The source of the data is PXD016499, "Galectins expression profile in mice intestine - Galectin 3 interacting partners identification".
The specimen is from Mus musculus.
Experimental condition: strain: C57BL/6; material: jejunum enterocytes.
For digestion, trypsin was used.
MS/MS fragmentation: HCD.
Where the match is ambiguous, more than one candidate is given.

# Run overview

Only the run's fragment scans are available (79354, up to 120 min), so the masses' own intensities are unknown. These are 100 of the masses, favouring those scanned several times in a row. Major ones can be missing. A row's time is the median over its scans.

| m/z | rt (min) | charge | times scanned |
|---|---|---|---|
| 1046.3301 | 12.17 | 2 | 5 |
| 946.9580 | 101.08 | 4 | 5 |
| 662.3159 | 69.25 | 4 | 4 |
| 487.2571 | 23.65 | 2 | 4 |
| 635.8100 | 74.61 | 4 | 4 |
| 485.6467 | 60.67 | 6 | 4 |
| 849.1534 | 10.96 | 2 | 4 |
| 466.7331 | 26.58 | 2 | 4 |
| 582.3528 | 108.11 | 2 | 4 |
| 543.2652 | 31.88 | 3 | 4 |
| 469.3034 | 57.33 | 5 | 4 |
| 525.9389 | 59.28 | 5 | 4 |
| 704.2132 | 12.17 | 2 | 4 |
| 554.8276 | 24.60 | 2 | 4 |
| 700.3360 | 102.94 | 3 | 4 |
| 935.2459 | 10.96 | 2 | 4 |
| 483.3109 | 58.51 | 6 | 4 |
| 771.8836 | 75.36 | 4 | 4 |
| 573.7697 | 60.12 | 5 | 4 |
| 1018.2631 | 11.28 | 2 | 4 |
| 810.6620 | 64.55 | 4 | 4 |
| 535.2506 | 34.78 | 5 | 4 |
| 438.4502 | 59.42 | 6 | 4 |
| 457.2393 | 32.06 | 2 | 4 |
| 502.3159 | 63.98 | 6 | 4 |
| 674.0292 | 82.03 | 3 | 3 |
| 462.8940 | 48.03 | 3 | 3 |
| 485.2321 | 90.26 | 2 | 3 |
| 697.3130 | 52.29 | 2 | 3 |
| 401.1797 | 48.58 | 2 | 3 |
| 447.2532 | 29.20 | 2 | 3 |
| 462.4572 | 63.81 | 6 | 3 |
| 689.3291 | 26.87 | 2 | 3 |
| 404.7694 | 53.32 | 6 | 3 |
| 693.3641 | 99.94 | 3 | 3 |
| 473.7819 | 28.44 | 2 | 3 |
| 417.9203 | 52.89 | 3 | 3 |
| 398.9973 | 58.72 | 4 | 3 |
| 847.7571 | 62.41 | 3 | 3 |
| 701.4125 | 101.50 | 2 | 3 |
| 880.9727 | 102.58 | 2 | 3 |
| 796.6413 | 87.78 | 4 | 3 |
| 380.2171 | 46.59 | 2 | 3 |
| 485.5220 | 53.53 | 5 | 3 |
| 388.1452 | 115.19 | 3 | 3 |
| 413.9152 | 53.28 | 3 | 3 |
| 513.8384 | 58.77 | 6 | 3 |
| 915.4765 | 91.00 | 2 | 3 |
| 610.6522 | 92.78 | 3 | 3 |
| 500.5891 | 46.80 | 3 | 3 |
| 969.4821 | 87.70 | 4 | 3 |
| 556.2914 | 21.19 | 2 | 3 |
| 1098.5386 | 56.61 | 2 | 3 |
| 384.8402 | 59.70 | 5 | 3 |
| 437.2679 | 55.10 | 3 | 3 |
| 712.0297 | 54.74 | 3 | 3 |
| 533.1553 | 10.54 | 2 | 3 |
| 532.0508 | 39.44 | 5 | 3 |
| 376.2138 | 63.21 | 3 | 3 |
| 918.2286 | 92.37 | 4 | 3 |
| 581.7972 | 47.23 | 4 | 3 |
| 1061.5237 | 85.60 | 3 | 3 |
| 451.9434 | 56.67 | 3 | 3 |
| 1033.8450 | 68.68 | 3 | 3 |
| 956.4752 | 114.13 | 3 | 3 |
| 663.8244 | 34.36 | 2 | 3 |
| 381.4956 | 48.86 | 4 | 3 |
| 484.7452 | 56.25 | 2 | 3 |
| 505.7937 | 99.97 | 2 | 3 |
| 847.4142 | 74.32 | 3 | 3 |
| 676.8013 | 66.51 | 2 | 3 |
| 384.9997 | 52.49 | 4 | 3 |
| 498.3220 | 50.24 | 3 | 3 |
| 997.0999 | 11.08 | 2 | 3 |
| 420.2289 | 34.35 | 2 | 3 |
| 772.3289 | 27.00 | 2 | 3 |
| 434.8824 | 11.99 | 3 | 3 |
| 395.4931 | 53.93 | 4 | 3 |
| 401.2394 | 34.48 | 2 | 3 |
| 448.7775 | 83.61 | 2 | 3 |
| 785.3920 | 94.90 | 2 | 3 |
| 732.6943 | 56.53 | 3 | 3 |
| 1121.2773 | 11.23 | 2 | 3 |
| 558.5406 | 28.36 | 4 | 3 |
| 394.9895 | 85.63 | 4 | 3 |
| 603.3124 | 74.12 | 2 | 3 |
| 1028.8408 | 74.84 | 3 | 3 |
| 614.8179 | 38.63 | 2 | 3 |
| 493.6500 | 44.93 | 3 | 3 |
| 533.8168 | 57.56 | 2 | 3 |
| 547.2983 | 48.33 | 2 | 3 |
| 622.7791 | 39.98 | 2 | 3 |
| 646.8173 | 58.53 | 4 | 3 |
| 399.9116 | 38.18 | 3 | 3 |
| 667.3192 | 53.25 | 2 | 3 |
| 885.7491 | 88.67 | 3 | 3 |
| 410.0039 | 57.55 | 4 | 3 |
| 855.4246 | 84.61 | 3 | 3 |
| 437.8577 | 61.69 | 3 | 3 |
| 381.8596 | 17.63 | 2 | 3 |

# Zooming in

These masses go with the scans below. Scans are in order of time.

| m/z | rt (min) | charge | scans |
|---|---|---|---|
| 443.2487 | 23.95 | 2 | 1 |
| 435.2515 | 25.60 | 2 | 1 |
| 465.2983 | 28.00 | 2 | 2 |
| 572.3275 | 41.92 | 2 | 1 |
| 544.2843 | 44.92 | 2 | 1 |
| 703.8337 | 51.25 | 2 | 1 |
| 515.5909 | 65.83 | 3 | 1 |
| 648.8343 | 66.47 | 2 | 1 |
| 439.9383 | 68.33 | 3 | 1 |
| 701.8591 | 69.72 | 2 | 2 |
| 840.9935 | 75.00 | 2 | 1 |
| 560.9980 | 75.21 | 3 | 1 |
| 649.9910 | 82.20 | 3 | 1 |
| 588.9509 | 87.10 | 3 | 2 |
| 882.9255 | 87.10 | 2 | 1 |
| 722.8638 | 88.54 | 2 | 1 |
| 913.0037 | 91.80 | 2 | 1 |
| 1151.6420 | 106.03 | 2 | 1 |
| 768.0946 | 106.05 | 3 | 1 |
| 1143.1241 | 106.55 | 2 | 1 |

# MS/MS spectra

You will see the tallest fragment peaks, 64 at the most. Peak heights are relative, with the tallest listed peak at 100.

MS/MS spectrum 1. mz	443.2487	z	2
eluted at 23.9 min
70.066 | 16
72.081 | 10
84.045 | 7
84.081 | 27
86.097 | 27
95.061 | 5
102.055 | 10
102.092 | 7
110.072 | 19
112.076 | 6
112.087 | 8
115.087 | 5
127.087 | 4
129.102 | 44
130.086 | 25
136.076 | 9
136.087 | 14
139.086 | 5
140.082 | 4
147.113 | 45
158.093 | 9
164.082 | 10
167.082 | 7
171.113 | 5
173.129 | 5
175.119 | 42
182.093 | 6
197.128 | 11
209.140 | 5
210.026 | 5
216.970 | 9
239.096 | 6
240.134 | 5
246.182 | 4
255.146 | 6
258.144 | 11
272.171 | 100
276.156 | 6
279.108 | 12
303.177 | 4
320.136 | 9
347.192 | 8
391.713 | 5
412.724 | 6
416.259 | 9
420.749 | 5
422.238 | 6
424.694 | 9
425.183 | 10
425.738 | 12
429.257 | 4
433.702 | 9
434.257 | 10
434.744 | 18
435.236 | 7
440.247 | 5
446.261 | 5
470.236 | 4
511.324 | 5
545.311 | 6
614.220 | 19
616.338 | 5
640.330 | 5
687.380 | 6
Ions assigned: 175.119 -> y1; 303.177 -> y3; 416.259 -> y4; 545.311 -> y5; 616.338 -> y6; 687.380 -> y7; 470.236 -> b4; 640.330 -> b6; 158.093 -> y1-NH3; 347.192 -> b7-H2O^2; 434.744 -> p-NH3^2; 84.045 -> immonium E-H2O; 86.097 -> immonium L/I; 102.055 -> immonium E; 112.087 -> immonium R-NH3
First choice: [Acetyl]-RAAELGAR
Posterior probability: 85%

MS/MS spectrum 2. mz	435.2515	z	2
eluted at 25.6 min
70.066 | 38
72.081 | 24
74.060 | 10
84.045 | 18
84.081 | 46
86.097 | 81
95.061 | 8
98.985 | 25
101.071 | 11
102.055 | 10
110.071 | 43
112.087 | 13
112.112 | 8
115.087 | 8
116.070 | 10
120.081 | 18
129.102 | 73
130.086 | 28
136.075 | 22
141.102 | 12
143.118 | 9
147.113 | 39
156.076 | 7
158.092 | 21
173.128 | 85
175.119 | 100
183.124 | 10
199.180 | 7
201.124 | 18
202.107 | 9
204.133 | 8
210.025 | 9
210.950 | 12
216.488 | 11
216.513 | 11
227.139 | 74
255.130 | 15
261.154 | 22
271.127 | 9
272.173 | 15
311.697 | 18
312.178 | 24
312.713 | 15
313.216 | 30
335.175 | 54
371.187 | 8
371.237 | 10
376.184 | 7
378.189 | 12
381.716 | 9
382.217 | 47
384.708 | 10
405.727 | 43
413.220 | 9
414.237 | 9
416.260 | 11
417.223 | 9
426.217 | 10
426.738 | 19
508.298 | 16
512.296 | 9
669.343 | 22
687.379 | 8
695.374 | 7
Ions assigned: none
First choice: unidentified

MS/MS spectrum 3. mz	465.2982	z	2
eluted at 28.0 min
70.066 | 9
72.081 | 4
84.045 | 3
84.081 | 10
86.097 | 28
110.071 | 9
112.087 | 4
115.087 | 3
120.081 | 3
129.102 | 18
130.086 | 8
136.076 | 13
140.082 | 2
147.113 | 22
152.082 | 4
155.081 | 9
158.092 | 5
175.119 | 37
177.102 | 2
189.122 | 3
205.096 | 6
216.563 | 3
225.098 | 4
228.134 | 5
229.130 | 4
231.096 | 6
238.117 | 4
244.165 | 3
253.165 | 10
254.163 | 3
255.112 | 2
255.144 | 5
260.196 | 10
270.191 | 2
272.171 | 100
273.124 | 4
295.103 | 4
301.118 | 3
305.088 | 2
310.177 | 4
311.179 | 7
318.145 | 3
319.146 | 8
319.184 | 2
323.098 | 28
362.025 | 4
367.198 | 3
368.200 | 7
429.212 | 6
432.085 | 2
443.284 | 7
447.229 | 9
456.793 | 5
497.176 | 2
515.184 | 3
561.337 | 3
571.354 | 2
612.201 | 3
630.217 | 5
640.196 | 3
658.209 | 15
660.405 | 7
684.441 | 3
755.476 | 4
Ions assigned: 175.119 -> y1; 561.337 -> y5; 660.405 -> y6; 270.191 -> b2; 571.354 -> b5; 684.441 -> b6; 755.476 -> b7; 158.092 -> y1-NH3; 229.130 -> y2-NH3; 272.171 -> y5-H2O^2; 253.165 -> b2-NH3; 456.793 -> p-NH3^2; 72.081 -> immonium V; 86.097 -> immonium L/I; 112.087 -> immonium R-NH3
First choice: IRVTTIAR
Posterior probability: 99%

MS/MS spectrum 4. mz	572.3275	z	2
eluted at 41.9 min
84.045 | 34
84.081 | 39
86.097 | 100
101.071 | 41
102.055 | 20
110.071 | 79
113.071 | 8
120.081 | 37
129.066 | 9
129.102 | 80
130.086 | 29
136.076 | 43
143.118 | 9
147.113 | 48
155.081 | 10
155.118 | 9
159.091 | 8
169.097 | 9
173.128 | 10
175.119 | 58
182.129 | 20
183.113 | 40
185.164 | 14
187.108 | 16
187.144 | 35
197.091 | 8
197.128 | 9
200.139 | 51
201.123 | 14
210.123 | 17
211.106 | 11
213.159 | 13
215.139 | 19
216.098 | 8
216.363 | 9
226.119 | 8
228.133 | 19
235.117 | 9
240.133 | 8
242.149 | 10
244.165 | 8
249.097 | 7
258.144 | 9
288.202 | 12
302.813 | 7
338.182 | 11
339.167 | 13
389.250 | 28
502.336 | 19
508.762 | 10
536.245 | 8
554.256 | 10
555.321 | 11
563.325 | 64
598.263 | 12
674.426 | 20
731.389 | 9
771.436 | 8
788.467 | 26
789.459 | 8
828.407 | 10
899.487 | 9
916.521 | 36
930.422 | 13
Ions assigned: 175.119 -> y1; 288.202 -> y2; 389.250 -> y3; 502.336 -> y4; 674.426 -> y6; 788.467 -> y7; 916.521 -> y8; 228.133 -> b2; 771.436 -> y7-NH3; 899.487 -> y8-NH3; 210.123 -> b2-H2O; 211.106 -> b2-NH3; 338.182 -> b3-H2O; 339.167 -> b3-NH3; 554.256 -> b5-NH3; 101.071 -> a1; 200.139 -> a2; 563.325 -> p-H2O^2; 187.144 -> internal-IT-CO; 197.128 -> internal-IT-H2O; 215.139 -> internal-IT; 216.098 -> internal-NT; 84.045 -> immonium Q-NH3; 86.097 -> immonium L/I
First choice: QVQNTAITLR
Posterior probability: 99%

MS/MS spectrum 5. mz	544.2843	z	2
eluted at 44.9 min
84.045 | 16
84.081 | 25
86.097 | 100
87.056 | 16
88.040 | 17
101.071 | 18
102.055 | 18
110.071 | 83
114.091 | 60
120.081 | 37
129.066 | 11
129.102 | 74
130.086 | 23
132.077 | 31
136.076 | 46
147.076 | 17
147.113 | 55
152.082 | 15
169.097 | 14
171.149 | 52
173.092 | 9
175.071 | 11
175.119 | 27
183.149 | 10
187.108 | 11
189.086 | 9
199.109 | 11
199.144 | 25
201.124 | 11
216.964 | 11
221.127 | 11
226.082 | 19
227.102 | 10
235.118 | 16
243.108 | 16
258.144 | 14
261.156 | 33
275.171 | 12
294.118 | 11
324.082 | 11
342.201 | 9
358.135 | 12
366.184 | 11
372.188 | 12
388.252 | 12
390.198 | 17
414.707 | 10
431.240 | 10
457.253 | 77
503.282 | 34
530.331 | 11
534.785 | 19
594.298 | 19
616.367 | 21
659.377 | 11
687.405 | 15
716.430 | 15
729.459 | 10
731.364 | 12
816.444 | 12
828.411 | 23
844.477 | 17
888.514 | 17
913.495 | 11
Ions assigned: 147.113 -> y1; 687.405 -> y6; 816.444 -> y7; 913.495 -> y8; 457.253 -> y8^2; 175.071 -> b2; 129.102 -> y1-H2O; 130.086 -> y1-NH3; 147.076 -> a2; 84.045 -> immonium E-H2O; 84.081 -> immonium K-NH3; 86.097 -> immonium L/I; 101.071 -> immonium Q; 102.055 -> immonium E
First choice: SSPEEQLGIK
Posterior probability: 90%
Probably mixed in: NQDLILENK (2+), giving 243.108 -> b2; 261.156 -> y2; 358.135 -> b3; 390.198 -> y3; 503.282 -> y4; 616.367 -> y5; 844.477 -> y7

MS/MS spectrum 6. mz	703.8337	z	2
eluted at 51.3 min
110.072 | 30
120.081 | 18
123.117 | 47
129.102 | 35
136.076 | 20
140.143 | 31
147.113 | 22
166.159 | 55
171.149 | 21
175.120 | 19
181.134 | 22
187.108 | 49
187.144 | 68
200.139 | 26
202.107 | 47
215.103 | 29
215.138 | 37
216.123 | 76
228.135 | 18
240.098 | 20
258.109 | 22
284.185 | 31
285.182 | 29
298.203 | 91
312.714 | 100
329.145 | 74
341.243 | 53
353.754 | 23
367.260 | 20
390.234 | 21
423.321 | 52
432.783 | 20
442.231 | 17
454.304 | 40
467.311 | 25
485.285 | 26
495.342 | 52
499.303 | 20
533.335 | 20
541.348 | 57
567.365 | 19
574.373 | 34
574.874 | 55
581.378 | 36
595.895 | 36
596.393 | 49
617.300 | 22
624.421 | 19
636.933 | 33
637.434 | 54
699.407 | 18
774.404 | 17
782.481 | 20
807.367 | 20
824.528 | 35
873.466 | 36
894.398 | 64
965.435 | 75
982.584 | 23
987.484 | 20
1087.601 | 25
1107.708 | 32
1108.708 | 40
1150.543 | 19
Ions assigned: 147.113 -> y1; 390.234 -> y4; 807.367 -> y8; 894.398 -> y9; 965.435 -> y10; 215.103 -> b2; 329.145 -> b3; 442.231 -> b4; 129.102 -> y1-H2O; 187.108 -> a2
First choice: DVNLASC[Carbamidomethyl]AADGSVK
Posterior probability: 99%

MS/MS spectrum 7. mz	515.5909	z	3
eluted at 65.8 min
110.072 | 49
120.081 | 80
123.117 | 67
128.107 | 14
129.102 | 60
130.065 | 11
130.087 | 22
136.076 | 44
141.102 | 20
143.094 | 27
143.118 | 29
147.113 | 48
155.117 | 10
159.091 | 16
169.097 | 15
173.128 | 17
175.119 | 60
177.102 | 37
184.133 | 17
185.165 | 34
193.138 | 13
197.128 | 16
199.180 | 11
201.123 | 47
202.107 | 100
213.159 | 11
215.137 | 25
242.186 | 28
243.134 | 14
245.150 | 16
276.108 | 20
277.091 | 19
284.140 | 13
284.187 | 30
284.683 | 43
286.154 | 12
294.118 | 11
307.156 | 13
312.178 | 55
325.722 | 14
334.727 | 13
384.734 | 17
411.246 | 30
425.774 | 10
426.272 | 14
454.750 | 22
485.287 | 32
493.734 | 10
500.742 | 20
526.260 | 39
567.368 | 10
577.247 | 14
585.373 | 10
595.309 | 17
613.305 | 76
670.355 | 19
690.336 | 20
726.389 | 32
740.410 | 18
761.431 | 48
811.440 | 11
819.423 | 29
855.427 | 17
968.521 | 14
Ions assigned: 175.119 -> y1; 312.178 -> y2; 411.246 -> y3; 613.305 -> y5; 307.156 -> y5^2; 726.389 -> y6; 855.427 -> y7; 968.521 -> y8; 294.118 -> b2; 577.247 -> b4; 690.336 -> b5; 276.108 -> b2-H2O; 277.091 -> b2-NH3; 110.072 -> immonium H; 159.091 -> immonium W
First choice: [Acetyl]-NHPWLELSDVHR
Posterior probability: 85%

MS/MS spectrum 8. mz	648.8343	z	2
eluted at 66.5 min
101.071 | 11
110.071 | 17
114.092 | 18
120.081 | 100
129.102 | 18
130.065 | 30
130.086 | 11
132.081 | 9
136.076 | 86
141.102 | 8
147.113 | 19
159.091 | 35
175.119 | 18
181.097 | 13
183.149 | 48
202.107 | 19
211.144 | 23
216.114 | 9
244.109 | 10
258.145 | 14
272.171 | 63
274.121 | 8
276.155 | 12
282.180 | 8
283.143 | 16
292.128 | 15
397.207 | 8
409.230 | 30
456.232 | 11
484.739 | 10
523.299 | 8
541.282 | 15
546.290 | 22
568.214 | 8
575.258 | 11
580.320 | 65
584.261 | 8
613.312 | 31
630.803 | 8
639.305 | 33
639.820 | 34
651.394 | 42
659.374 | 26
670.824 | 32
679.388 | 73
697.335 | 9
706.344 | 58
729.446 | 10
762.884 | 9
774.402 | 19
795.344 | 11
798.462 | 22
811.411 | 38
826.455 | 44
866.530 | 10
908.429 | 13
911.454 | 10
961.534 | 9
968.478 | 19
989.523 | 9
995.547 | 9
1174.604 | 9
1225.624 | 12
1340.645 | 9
Ions assigned: 147.113 -> y1; 276.155 -> y2; 729.446 -> y6; 995.547 -> y8; 568.214 -> b4; 795.344 -> b6; 908.429 -> b7; 129.102 -> y1-H2O; 130.086 -> y1-NH3; 258.145 -> y2-H2O; 114.092 -> a1; 274.121 -> a2; 110.071 -> immonium H
First choice: [Acetyl]-VC[Carbamidomethyl]EHLNLLEK
Posterior probability: 40%

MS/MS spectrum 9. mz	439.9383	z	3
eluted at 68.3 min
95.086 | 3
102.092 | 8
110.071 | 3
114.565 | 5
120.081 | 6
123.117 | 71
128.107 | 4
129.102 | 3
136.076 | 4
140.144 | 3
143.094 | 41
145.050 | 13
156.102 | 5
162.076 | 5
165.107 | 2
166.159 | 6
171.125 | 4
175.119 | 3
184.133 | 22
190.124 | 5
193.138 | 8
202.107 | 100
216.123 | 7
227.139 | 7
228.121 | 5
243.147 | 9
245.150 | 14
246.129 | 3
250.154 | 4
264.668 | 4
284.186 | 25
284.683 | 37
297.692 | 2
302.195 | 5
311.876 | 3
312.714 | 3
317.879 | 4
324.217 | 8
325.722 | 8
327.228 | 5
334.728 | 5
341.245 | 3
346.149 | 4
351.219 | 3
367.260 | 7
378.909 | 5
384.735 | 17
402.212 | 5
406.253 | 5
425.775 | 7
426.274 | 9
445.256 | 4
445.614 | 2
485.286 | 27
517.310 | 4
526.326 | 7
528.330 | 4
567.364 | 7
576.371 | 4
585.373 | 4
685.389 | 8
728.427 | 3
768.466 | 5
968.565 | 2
Ions assigned: 175.119 -> y1; 517.310 -> y5; 250.154 -> y5-H2O^2; 110.071 -> immonium H
First choice: HIPIQVILATGR
Posterior probability: 60%

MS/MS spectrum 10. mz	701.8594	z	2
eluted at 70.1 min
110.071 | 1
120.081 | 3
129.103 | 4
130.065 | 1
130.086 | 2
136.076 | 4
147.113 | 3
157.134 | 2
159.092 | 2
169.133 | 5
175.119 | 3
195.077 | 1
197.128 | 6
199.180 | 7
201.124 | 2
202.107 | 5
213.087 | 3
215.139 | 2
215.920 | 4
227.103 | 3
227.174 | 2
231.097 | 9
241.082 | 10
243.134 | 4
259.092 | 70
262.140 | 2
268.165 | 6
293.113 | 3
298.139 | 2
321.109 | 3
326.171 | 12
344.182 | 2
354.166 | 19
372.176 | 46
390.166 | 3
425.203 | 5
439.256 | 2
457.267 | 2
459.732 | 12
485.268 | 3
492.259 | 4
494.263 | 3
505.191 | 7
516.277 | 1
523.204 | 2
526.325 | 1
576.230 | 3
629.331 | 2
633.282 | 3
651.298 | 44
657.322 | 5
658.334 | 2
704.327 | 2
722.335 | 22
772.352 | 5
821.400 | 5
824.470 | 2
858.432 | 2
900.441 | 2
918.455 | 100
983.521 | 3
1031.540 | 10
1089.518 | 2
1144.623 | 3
Ions assigned: 147.113 -> y1; 262.140 -> y2; 425.203 -> y3; 651.298 -> y5; 722.335 -> y6; 821.400 -> y7; 918.455 -> y8; 459.732 -> y8^2; 1031.540 -> y9; 516.277 -> y9^2; 1144.623 -> y10; 259.092 -> b2; 372.176 -> b3; 129.103 -> y1-H2O; 130.086 -> y1-NH3; 633.282 -> y5-H2O; 704.327 -> y6-H2O; 900.441 -> y8-H2O; 241.082 -> b2-H2O; 354.166 -> b3-H2O; 231.097 -> a2; 344.182 -> a3; 169.133 -> internal-PV-CO; 197.128 -> internal-PV; 199.180 -> internal-II-CO; 215.139 -> internal-EI-CO; 227.103 -> internal-PE; 227.174 -> internal-II; 243.134 -> internal-EI; 268.165 -> internal-PVA; 293.113 -> internal-EY; 298.139 -> internal-APE; 390.166 -> internal-PEY; 494.263 -> internal-PVAPE; 505.191 -> internal-PEYD; 657.322 -> internal-PVAPEY; 136.076 -> immonium Y
First choice: EEIIPVAPEYDK
Posterior probability: 99%

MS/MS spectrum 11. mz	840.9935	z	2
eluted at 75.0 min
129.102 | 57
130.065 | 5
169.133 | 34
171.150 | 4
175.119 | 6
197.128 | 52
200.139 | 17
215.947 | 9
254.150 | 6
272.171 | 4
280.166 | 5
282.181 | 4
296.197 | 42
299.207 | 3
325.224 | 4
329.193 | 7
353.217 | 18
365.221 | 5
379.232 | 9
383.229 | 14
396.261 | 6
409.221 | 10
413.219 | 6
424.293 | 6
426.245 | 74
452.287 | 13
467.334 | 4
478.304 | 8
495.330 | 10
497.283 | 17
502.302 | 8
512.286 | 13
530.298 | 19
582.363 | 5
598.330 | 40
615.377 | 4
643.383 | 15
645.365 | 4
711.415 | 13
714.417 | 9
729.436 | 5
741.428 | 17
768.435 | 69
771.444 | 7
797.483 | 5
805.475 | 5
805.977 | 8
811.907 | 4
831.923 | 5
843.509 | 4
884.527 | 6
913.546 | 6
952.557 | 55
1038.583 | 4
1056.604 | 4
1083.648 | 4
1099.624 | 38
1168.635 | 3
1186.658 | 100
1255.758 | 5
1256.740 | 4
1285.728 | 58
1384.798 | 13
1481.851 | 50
Ions assigned: 175.119 -> y1; 329.193 -> y3; 426.245 -> y4; 497.283 -> y5; 598.330 -> y6; 711.415 -> y7; 768.435 -> y8; 952.557 -> y10; 1099.624 -> y11; 1186.658 -> y12; 1285.728 -> y13; 1384.798 -> y14; 1481.851 -> y15; 741.428 -> y15^2; 805.475 -> y16^2; 200.139 -> b2; 396.261 -> b4; 495.330 -> b5; 582.363 -> b6; 729.436 -> b7; 913.546 -> b9; 1083.648 -> b11; 409.221 -> y4-NH3; 280.166 -> b3-NH3; 379.232 -> b4-NH3; 478.304 -> b5-NH3; 467.334 -> a5; 169.133 -> internal-PV-CO; 197.128 -> internal-PV; 296.197 -> internal-PVV; 325.224 -> internal-KPV; 383.229 -> internal-PVVS; 424.293 -> internal-KPVV; 530.298 -> internal-PVVSF; 643.383 -> internal-PVVSFI; 805.977 -> y16^2 isotope
First choice: AKPVVSFIAGITAPPGR
Posterior probability: 99%

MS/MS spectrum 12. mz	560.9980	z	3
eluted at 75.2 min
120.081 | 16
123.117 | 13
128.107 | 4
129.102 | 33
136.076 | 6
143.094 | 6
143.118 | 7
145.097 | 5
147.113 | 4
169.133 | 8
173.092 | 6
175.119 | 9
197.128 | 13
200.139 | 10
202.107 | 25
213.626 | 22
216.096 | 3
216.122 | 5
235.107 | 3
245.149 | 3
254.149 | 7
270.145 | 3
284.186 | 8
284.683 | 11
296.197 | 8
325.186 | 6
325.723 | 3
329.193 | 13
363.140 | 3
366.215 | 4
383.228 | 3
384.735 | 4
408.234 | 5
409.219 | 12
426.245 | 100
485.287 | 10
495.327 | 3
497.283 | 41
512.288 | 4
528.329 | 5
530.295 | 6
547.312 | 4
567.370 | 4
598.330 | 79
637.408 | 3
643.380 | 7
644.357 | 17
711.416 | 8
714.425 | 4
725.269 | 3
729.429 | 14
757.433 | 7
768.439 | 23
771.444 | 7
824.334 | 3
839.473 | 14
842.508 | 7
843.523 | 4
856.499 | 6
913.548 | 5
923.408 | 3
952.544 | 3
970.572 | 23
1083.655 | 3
Same neutral mass as scan 11, in a different charge state and at about the same time. Shared peaks include scan 11's b11, y1, y3, y4, y5, y6, y7 and y8.
Ions assigned: 175.119 -> y1; 329.193 -> y3; 426.245 -> y4; 213.626 -> y4^2; 497.283 -> y5; 598.330 -> y6; 711.416 -> y7; 768.439 -> y8; 839.473 -> y9; 200.139 -> b2; 495.327 -> b5; 729.429 -> b7; 842.508 -> b8; 913.548 -> b9; 970.572 -> b10; 1083.655 -> b11; 408.234 -> y4-H2O; 409.219 -> y4-NH3; 145.097 -> internal-TA-CO; 169.133 -> internal-PV-CO; 173.092 -> internal-TA; 197.128 -> internal-PV; 235.107 -> internal-SF; 270.145 -> internal-TAP; 296.197 -> internal-PVV; 383.228 -> internal-PVVS; 530.295 -> internal-PVVSF; 643.380 -> internal-PVVSFI; 120.081 -> immonium F
First choice: AKPVVSFIAGITAPPGR
Posterior probability: 99%

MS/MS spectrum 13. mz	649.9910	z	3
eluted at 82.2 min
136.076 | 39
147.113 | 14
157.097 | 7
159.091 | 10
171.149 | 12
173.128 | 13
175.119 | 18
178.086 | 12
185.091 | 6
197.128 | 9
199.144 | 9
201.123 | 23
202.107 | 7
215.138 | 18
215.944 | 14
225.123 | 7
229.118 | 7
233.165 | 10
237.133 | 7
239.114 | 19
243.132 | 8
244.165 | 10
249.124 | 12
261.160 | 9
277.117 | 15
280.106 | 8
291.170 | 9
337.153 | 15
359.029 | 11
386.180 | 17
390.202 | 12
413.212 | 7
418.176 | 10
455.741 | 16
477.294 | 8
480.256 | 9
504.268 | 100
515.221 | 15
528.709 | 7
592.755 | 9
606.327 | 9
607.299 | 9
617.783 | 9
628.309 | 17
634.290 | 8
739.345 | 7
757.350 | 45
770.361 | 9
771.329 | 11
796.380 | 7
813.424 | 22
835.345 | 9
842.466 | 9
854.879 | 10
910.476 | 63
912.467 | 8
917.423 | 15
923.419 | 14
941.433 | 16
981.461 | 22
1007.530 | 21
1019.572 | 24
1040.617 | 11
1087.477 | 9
Ions assigned: 175.119 -> y1; 480.256 -> y4; 813.424 -> y7; 910.476 -> y8; 455.741 -> y8^2; 1007.530 -> y9; 504.268 -> y9^2; 239.114 -> b2; 386.180 -> b3; 515.221 -> b4; 628.309 -> b5; 757.350 -> b6; 941.433 -> b8; 739.345 -> b6-H2O; 923.419 -> b8-H2O; 157.097 -> internal-PS-CO; 185.091 -> internal-PS; 215.138 -> internal-EL-CO; 225.123 -> internal-EL-H2O; 243.132 -> internal-EL; 249.124 -> internal-FT; 277.117 -> internal-FE; 390.202 -> internal-FEL; 136.076 -> immonium Y
First choice: THFELEPSPPYGLGFTR
Posterior probability: 99%

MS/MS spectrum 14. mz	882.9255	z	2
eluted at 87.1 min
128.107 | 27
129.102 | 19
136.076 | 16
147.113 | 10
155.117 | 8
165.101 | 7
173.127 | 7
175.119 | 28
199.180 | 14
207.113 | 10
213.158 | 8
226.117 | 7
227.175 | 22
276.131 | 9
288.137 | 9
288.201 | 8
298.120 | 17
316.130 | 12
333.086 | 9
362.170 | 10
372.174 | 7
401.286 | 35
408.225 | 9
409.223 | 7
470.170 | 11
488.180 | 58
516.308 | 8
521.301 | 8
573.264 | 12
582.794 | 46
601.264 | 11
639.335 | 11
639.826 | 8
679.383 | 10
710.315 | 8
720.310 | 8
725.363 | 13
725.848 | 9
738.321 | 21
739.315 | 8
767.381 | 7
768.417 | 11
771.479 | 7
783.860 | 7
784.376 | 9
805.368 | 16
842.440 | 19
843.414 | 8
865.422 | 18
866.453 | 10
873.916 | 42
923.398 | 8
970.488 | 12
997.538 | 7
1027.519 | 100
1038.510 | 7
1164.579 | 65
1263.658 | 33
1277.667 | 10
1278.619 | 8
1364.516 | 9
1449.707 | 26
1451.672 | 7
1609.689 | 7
Ions assigned: 175.119 -> y1; 288.201 -> y2; 401.286 -> y3; 516.308 -> y4; 679.383 -> y5; 842.440 -> y6; 970.488 -> y7; 1027.519 -> y8; 1164.579 -> y9; 582.794 -> y9^2; 1277.667 -> y10; 639.335 -> y10^2; 1449.707 -> y12; 725.363 -> y12^2; 805.368 -> y13^2; 316.130 -> b2; 488.180 -> b4; 601.264 -> b5; 738.321 -> b6; 923.398 -> b8; 739.315 -> b12^2; 298.120 -> b2-H2O; 470.170 -> b4-H2O; 720.310 -> b6-H2O; 128.107 -> a1; 288.137 -> a2; 573.264 -> a5; 873.916 -> p-H2O^2; 199.180 -> internal-LL-CO; 227.175 -> internal-LL; 333.086 -> internal-C[Carbamidomethyl]GD; 136.076 -> immonium Y
First choice: [Acetyl]-IC[Carbamidomethyl]GDIHGQYYDLLR
Posterior probability: 85%

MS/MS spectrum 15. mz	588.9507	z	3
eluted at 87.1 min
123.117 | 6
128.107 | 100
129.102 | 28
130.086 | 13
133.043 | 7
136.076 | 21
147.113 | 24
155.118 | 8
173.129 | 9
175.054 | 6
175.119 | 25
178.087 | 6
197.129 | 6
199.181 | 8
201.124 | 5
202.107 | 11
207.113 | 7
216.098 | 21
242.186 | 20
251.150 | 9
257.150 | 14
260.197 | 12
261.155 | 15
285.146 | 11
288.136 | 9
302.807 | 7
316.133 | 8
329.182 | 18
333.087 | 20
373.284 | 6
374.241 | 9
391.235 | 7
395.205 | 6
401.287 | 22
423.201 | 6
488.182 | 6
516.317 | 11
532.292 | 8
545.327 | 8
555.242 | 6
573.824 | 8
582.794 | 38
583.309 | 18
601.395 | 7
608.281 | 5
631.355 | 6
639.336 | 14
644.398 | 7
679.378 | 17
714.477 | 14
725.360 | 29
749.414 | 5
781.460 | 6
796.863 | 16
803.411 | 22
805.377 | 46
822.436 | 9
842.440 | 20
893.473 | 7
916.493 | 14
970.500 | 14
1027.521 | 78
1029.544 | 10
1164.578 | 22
The same neutral mass as scan 14, in a different charge state and at about the same time. Shared peaks include scan 14's y6, y7, y8, y9, y9^2, y10^2, y12^2 and y13^2.
Ions assigned: 175.119 -> y1; 401.287 -> y3; 516.317 -> y4; 679.378 -> y5; 842.440 -> y6; 970.500 -> y7; 1027.521 -> y8; 1164.578 -> y9; 582.794 -> y9^2; 639.336 -> y10^2; 725.360 -> y12^2; 805.377 -> y13^2; 316.133 -> b2; 488.182 -> b4; 796.863 -> y13-NH3^2; 128.107 -> a1; 288.136 -> a2; 251.150 -> internal-IH; 333.087 -> internal-C[Carbamidomethyl]GD; 423.201 -> internal-GDIH; 555.242 -> internal-YYDL; 133.043 -> immonium C(cam); 136.076 -> immonium Y
First choice: [Acetyl]-IC[Carbamidomethyl]GDIHGQYYDLLR
Posterior probability: 85%

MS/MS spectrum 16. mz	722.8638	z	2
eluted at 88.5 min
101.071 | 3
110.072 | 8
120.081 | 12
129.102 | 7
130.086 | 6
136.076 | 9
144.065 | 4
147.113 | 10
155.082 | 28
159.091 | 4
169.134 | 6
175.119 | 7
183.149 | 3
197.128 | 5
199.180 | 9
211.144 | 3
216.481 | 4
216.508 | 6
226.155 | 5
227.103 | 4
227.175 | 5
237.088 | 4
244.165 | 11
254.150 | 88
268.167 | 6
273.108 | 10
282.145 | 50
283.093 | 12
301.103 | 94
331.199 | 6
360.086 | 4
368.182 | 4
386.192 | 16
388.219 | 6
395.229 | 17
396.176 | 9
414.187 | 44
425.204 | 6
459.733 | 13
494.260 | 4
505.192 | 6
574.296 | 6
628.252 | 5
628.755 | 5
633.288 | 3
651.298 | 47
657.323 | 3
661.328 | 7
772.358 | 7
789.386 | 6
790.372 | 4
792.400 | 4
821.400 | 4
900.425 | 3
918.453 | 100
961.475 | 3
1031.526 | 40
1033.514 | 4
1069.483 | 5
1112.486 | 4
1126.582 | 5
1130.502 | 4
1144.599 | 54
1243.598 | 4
Relative to scan 10, this peptide measures about 42.01 Da heavier. Shared peaks include that scan's y1, y3, y5, y7, y8, y8^2 and y9. Moved by the same mass: that scan's b2 to 301.103, b3 to 414.187.
Ions assigned: 147.113 -> y1; 425.204 -> y3; 651.298 -> y5; 821.400 -> y7; 918.453 -> y8; 459.733 -> y8^2; 1031.526 -> y9; 301.103 -> b2; 414.187 -> b3; 129.102 -> y1-H2O; 130.086 -> y1-NH3; 633.288 -> y5-H2O; 283.093 -> b2-H2O; 396.176 -> b3-H2O; 144.065 -> a1; 273.108 -> a2; 386.192 -> a3; 169.134 -> internal-PV-CO; 183.149 -> internal-IP-CO; 197.128 -> internal-PV; 199.180 -> internal-II-CO; 211.144 -> internal-IP; 227.103 -> internal-PE; 227.175 -> internal-II; 268.167 -> internal-PVA; 494.260 -> internal-PVAPE; 505.192 -> internal-PEYD; 657.323 -> internal-PVAPEY; 136.076 -> immonium Y
First choice: [Acetyl]-EEIIPVAPEYDK
Posterior probability: 85%

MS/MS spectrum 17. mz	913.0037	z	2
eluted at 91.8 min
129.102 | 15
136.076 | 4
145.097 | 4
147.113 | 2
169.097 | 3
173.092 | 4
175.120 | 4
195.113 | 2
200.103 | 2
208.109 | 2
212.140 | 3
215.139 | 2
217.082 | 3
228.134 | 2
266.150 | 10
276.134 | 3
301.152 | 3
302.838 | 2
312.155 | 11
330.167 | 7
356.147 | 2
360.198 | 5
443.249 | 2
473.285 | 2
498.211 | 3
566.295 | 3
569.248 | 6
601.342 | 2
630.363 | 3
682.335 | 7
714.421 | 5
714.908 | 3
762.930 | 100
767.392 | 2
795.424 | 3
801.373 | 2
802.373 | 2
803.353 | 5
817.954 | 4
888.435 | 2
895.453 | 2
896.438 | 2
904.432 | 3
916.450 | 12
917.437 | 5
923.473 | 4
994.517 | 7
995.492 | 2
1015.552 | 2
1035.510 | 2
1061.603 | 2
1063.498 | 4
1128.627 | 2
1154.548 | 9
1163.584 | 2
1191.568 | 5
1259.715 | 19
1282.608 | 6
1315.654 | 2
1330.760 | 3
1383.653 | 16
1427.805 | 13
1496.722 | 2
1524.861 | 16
Ions assigned: 175.120 -> y1; 360.198 -> y3; 473.285 -> y4; 601.342 -> y5; 714.421 -> y6; 1061.603 -> y9; 1259.715 -> y11; 630.363 -> y11^2; 1330.760 -> y12; 1427.805 -> y13; 1524.861 -> y14; 762.930 -> y14^2; 173.092 -> b2; 301.152 -> b3; 566.295 -> b6; 817.954 -> y15-H2O^2; 145.097 -> a2; 169.097 -> internal-PA; 195.113 -> internal-PP; 200.103 -> internal-AQ; 266.150 -> internal-PPA
First choice: TAQPPAPTFSLLQIGQR
Posterior probability: 99%

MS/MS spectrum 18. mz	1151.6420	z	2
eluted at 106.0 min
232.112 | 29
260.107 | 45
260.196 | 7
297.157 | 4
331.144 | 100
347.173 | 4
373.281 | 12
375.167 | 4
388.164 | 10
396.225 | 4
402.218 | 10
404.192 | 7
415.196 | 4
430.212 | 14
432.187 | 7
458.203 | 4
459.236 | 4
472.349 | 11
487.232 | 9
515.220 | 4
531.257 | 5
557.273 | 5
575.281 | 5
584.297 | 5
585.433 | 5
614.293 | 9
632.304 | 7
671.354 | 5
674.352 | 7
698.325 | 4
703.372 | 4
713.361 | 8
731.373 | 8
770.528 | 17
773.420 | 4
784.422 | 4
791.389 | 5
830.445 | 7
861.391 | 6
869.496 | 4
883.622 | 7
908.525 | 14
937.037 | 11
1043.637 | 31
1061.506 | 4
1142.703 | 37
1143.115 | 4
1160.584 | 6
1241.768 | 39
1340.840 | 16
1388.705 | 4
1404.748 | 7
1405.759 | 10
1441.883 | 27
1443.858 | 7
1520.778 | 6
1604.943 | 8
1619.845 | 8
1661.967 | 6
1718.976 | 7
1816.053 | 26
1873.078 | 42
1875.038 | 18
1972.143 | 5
Ions assigned: 260.196 -> y2; 373.281 -> y3; 472.349 -> y4; 585.433 -> y5; 1043.637 -> y9; 1142.703 -> y10; 1241.768 -> y11; 1340.840 -> y12; 1441.883 -> y13; 1604.943 -> y14; 1661.967 -> y15; 1718.976 -> y16; 1816.053 -> y17; 908.525 -> y17^2; 1873.078 -> y18; 937.037 -> y18^2; 1972.143 -> y19; 260.107 -> b2; 331.144 -> b3; 430.212 -> b4; 487.232 -> b5; 698.325 -> b8; 861.391 -> b9; 1061.506 -> b11; 1160.584 -> b12; 232.112 -> a2; 402.218 -> a4; 459.236 -> a5; 1143.115 -> p-NH3^2; 375.167 -> internal-PGGY; 575.281 -> internal-PGGYTV
First choice: C[Carbamidomethyl]VAVGPGGYTVVVC[Carbamidomethyl]IGQIVLLK
Posterior probability: 99%

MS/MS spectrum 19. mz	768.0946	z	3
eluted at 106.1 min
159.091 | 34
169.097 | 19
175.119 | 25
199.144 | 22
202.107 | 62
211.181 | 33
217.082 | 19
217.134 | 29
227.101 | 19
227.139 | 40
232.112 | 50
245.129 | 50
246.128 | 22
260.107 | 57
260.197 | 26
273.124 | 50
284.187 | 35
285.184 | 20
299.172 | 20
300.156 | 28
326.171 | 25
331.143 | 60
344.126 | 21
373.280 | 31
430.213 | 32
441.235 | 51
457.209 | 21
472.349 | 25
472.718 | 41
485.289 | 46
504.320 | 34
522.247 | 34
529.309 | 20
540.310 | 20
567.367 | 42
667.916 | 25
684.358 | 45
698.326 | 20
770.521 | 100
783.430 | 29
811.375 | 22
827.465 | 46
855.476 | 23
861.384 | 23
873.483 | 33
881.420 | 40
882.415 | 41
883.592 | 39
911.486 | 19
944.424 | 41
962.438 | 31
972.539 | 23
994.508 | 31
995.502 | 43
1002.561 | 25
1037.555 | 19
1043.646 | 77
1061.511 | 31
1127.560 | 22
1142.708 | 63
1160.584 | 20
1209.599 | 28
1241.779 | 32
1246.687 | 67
The same neutral mass as scan 18, in a different charge state and at about the same time. The peaks in common include scan 18's b11, b12, y2, y3, y4, y9, y10 and y11.
Ions assigned: 260.197 -> y2; 373.280 -> y3; 472.349 -> y4; 770.521 -> y7; 883.592 -> y8; 1043.646 -> y9; 1142.708 -> y10; 1241.779 -> y11; 260.107 -> b2; 331.143 -> b3; 430.213 -> b4; 698.326 -> b8; 861.384 -> b9; 962.438 -> b10; 1061.511 -> b11; 1160.584 -> b12; 944.424 -> b10-H2O; 232.112 -> a2; 299.172 -> internal-IGQ
First choice: C[Carbamidomethyl]VAVGPGGYTVVVC[Carbamidomethyl]IGQIVLLK
Posterior probability: 99%

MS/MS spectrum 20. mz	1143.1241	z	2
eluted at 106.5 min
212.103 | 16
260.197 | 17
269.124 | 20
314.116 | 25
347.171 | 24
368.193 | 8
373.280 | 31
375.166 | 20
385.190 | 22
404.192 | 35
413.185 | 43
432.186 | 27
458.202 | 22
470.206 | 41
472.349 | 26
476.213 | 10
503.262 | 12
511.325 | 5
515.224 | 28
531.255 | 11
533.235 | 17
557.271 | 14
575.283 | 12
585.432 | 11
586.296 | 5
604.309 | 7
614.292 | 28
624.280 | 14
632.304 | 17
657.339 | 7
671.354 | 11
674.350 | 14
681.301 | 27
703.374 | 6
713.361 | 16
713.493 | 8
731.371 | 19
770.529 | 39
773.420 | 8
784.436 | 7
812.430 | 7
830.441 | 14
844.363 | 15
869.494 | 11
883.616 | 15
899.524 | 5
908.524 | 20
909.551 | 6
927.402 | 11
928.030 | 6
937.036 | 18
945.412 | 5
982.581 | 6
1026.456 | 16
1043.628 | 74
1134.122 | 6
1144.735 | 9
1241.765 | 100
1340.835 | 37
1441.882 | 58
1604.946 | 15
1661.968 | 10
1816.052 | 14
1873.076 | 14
Compared with scan 19, this peptide measures about 17.03 Da lighter. Shared peaks include scan 19's y2, y3, y4, y9 and y11. Shifted by that mass: that scan's b3 to 314.116, b4 to 413.185, b8 to 681.301, b9 to 844.363, b10 to 945.412.
Ions assigned: 260.197 -> y2; 373.280 -> y3; 472.349 -> y4; 585.432 -> y5; 713.493 -> y6; 1043.628 -> y9; 1241.765 -> y11; 1340.835 -> y12; 1441.882 -> y13; 1604.946 -> y14; 1661.968 -> y15; 1816.052 -> y17; 908.524 -> y17^2; 1873.076 -> y18; 937.036 -> y18^2; 314.116 -> b3; 413.185 -> b4; 470.206 -> b5; 624.280 -> b7; 681.301 -> b8; 844.363 -> b9; 945.412 -> b10; 899.524 -> y17-H2O^2; 928.030 -> y18-H2O^2; 927.402 -> b10-H2O; 385.190 -> a4; 1134.122 -> p-H2O^2; 212.103 -> internal-GPG; 269.124 -> internal-GPGG; 375.166 -> internal-PGGY; 476.213 -> internal-PGGYT; 575.283 -> internal-PGGYTV
First choice: C[Pyro-carbamidomethyl]VAVGPGGYTVVVC[Carbamidomethyl]IGQIVLLK
Posterior probability: 70%

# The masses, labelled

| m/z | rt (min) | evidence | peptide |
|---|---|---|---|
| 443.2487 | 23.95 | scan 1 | [Acetyl]-RAAELGAR |
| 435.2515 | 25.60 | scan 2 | unassigned |
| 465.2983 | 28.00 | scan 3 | IRVTTIAR |
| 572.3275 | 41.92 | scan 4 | QVQNTAITLR |
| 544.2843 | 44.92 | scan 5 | SSPEEQLGIK |
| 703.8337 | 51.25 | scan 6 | DVNLASC[Carbamidomethyl]AADGSVK |
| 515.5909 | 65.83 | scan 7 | [Acetyl]-NHPWLELSDVHR |
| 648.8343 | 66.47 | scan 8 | [Acetyl]-VC[Carbamidomethyl]EHLNLLEK (only a guess) |
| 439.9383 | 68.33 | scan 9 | HIPIQVILATGR (uncertain) |
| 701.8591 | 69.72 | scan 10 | EEIIPVAPEYDK |
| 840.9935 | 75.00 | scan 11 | AKPVVSFIAGITAPPGR |
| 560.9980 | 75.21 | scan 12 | AKPVVSFIAGITAPPGR |
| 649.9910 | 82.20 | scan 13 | THFELEPSPPYGLGFTR |
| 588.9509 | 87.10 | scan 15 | [Acetyl]-IC[Carbamidomethyl]GDIHGQYYDLLR |
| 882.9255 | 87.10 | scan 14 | [Acetyl]-IC[Carbamidomethyl]GDIHGQYYDLLR |
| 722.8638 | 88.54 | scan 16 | [Acetyl]-EEIIPVAPEYDK |
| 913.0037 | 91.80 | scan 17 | TAQPPAPTFSLLQIGQR |
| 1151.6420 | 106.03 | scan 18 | C[Carbamidomethyl]VAVGPGGYTVVVC[Carbamidomethyl]IGQIVLLK |
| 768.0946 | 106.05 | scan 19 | C[Carbamidomethyl]VAVGPGGYTVVVC[Carbamidomethyl]IGQIVLLK |
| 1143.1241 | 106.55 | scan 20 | C[Pyro-carbamidomethyl]VAVGPGGYTVVVC[Carbamidomethyl]IGQIVLLK (uncertain) |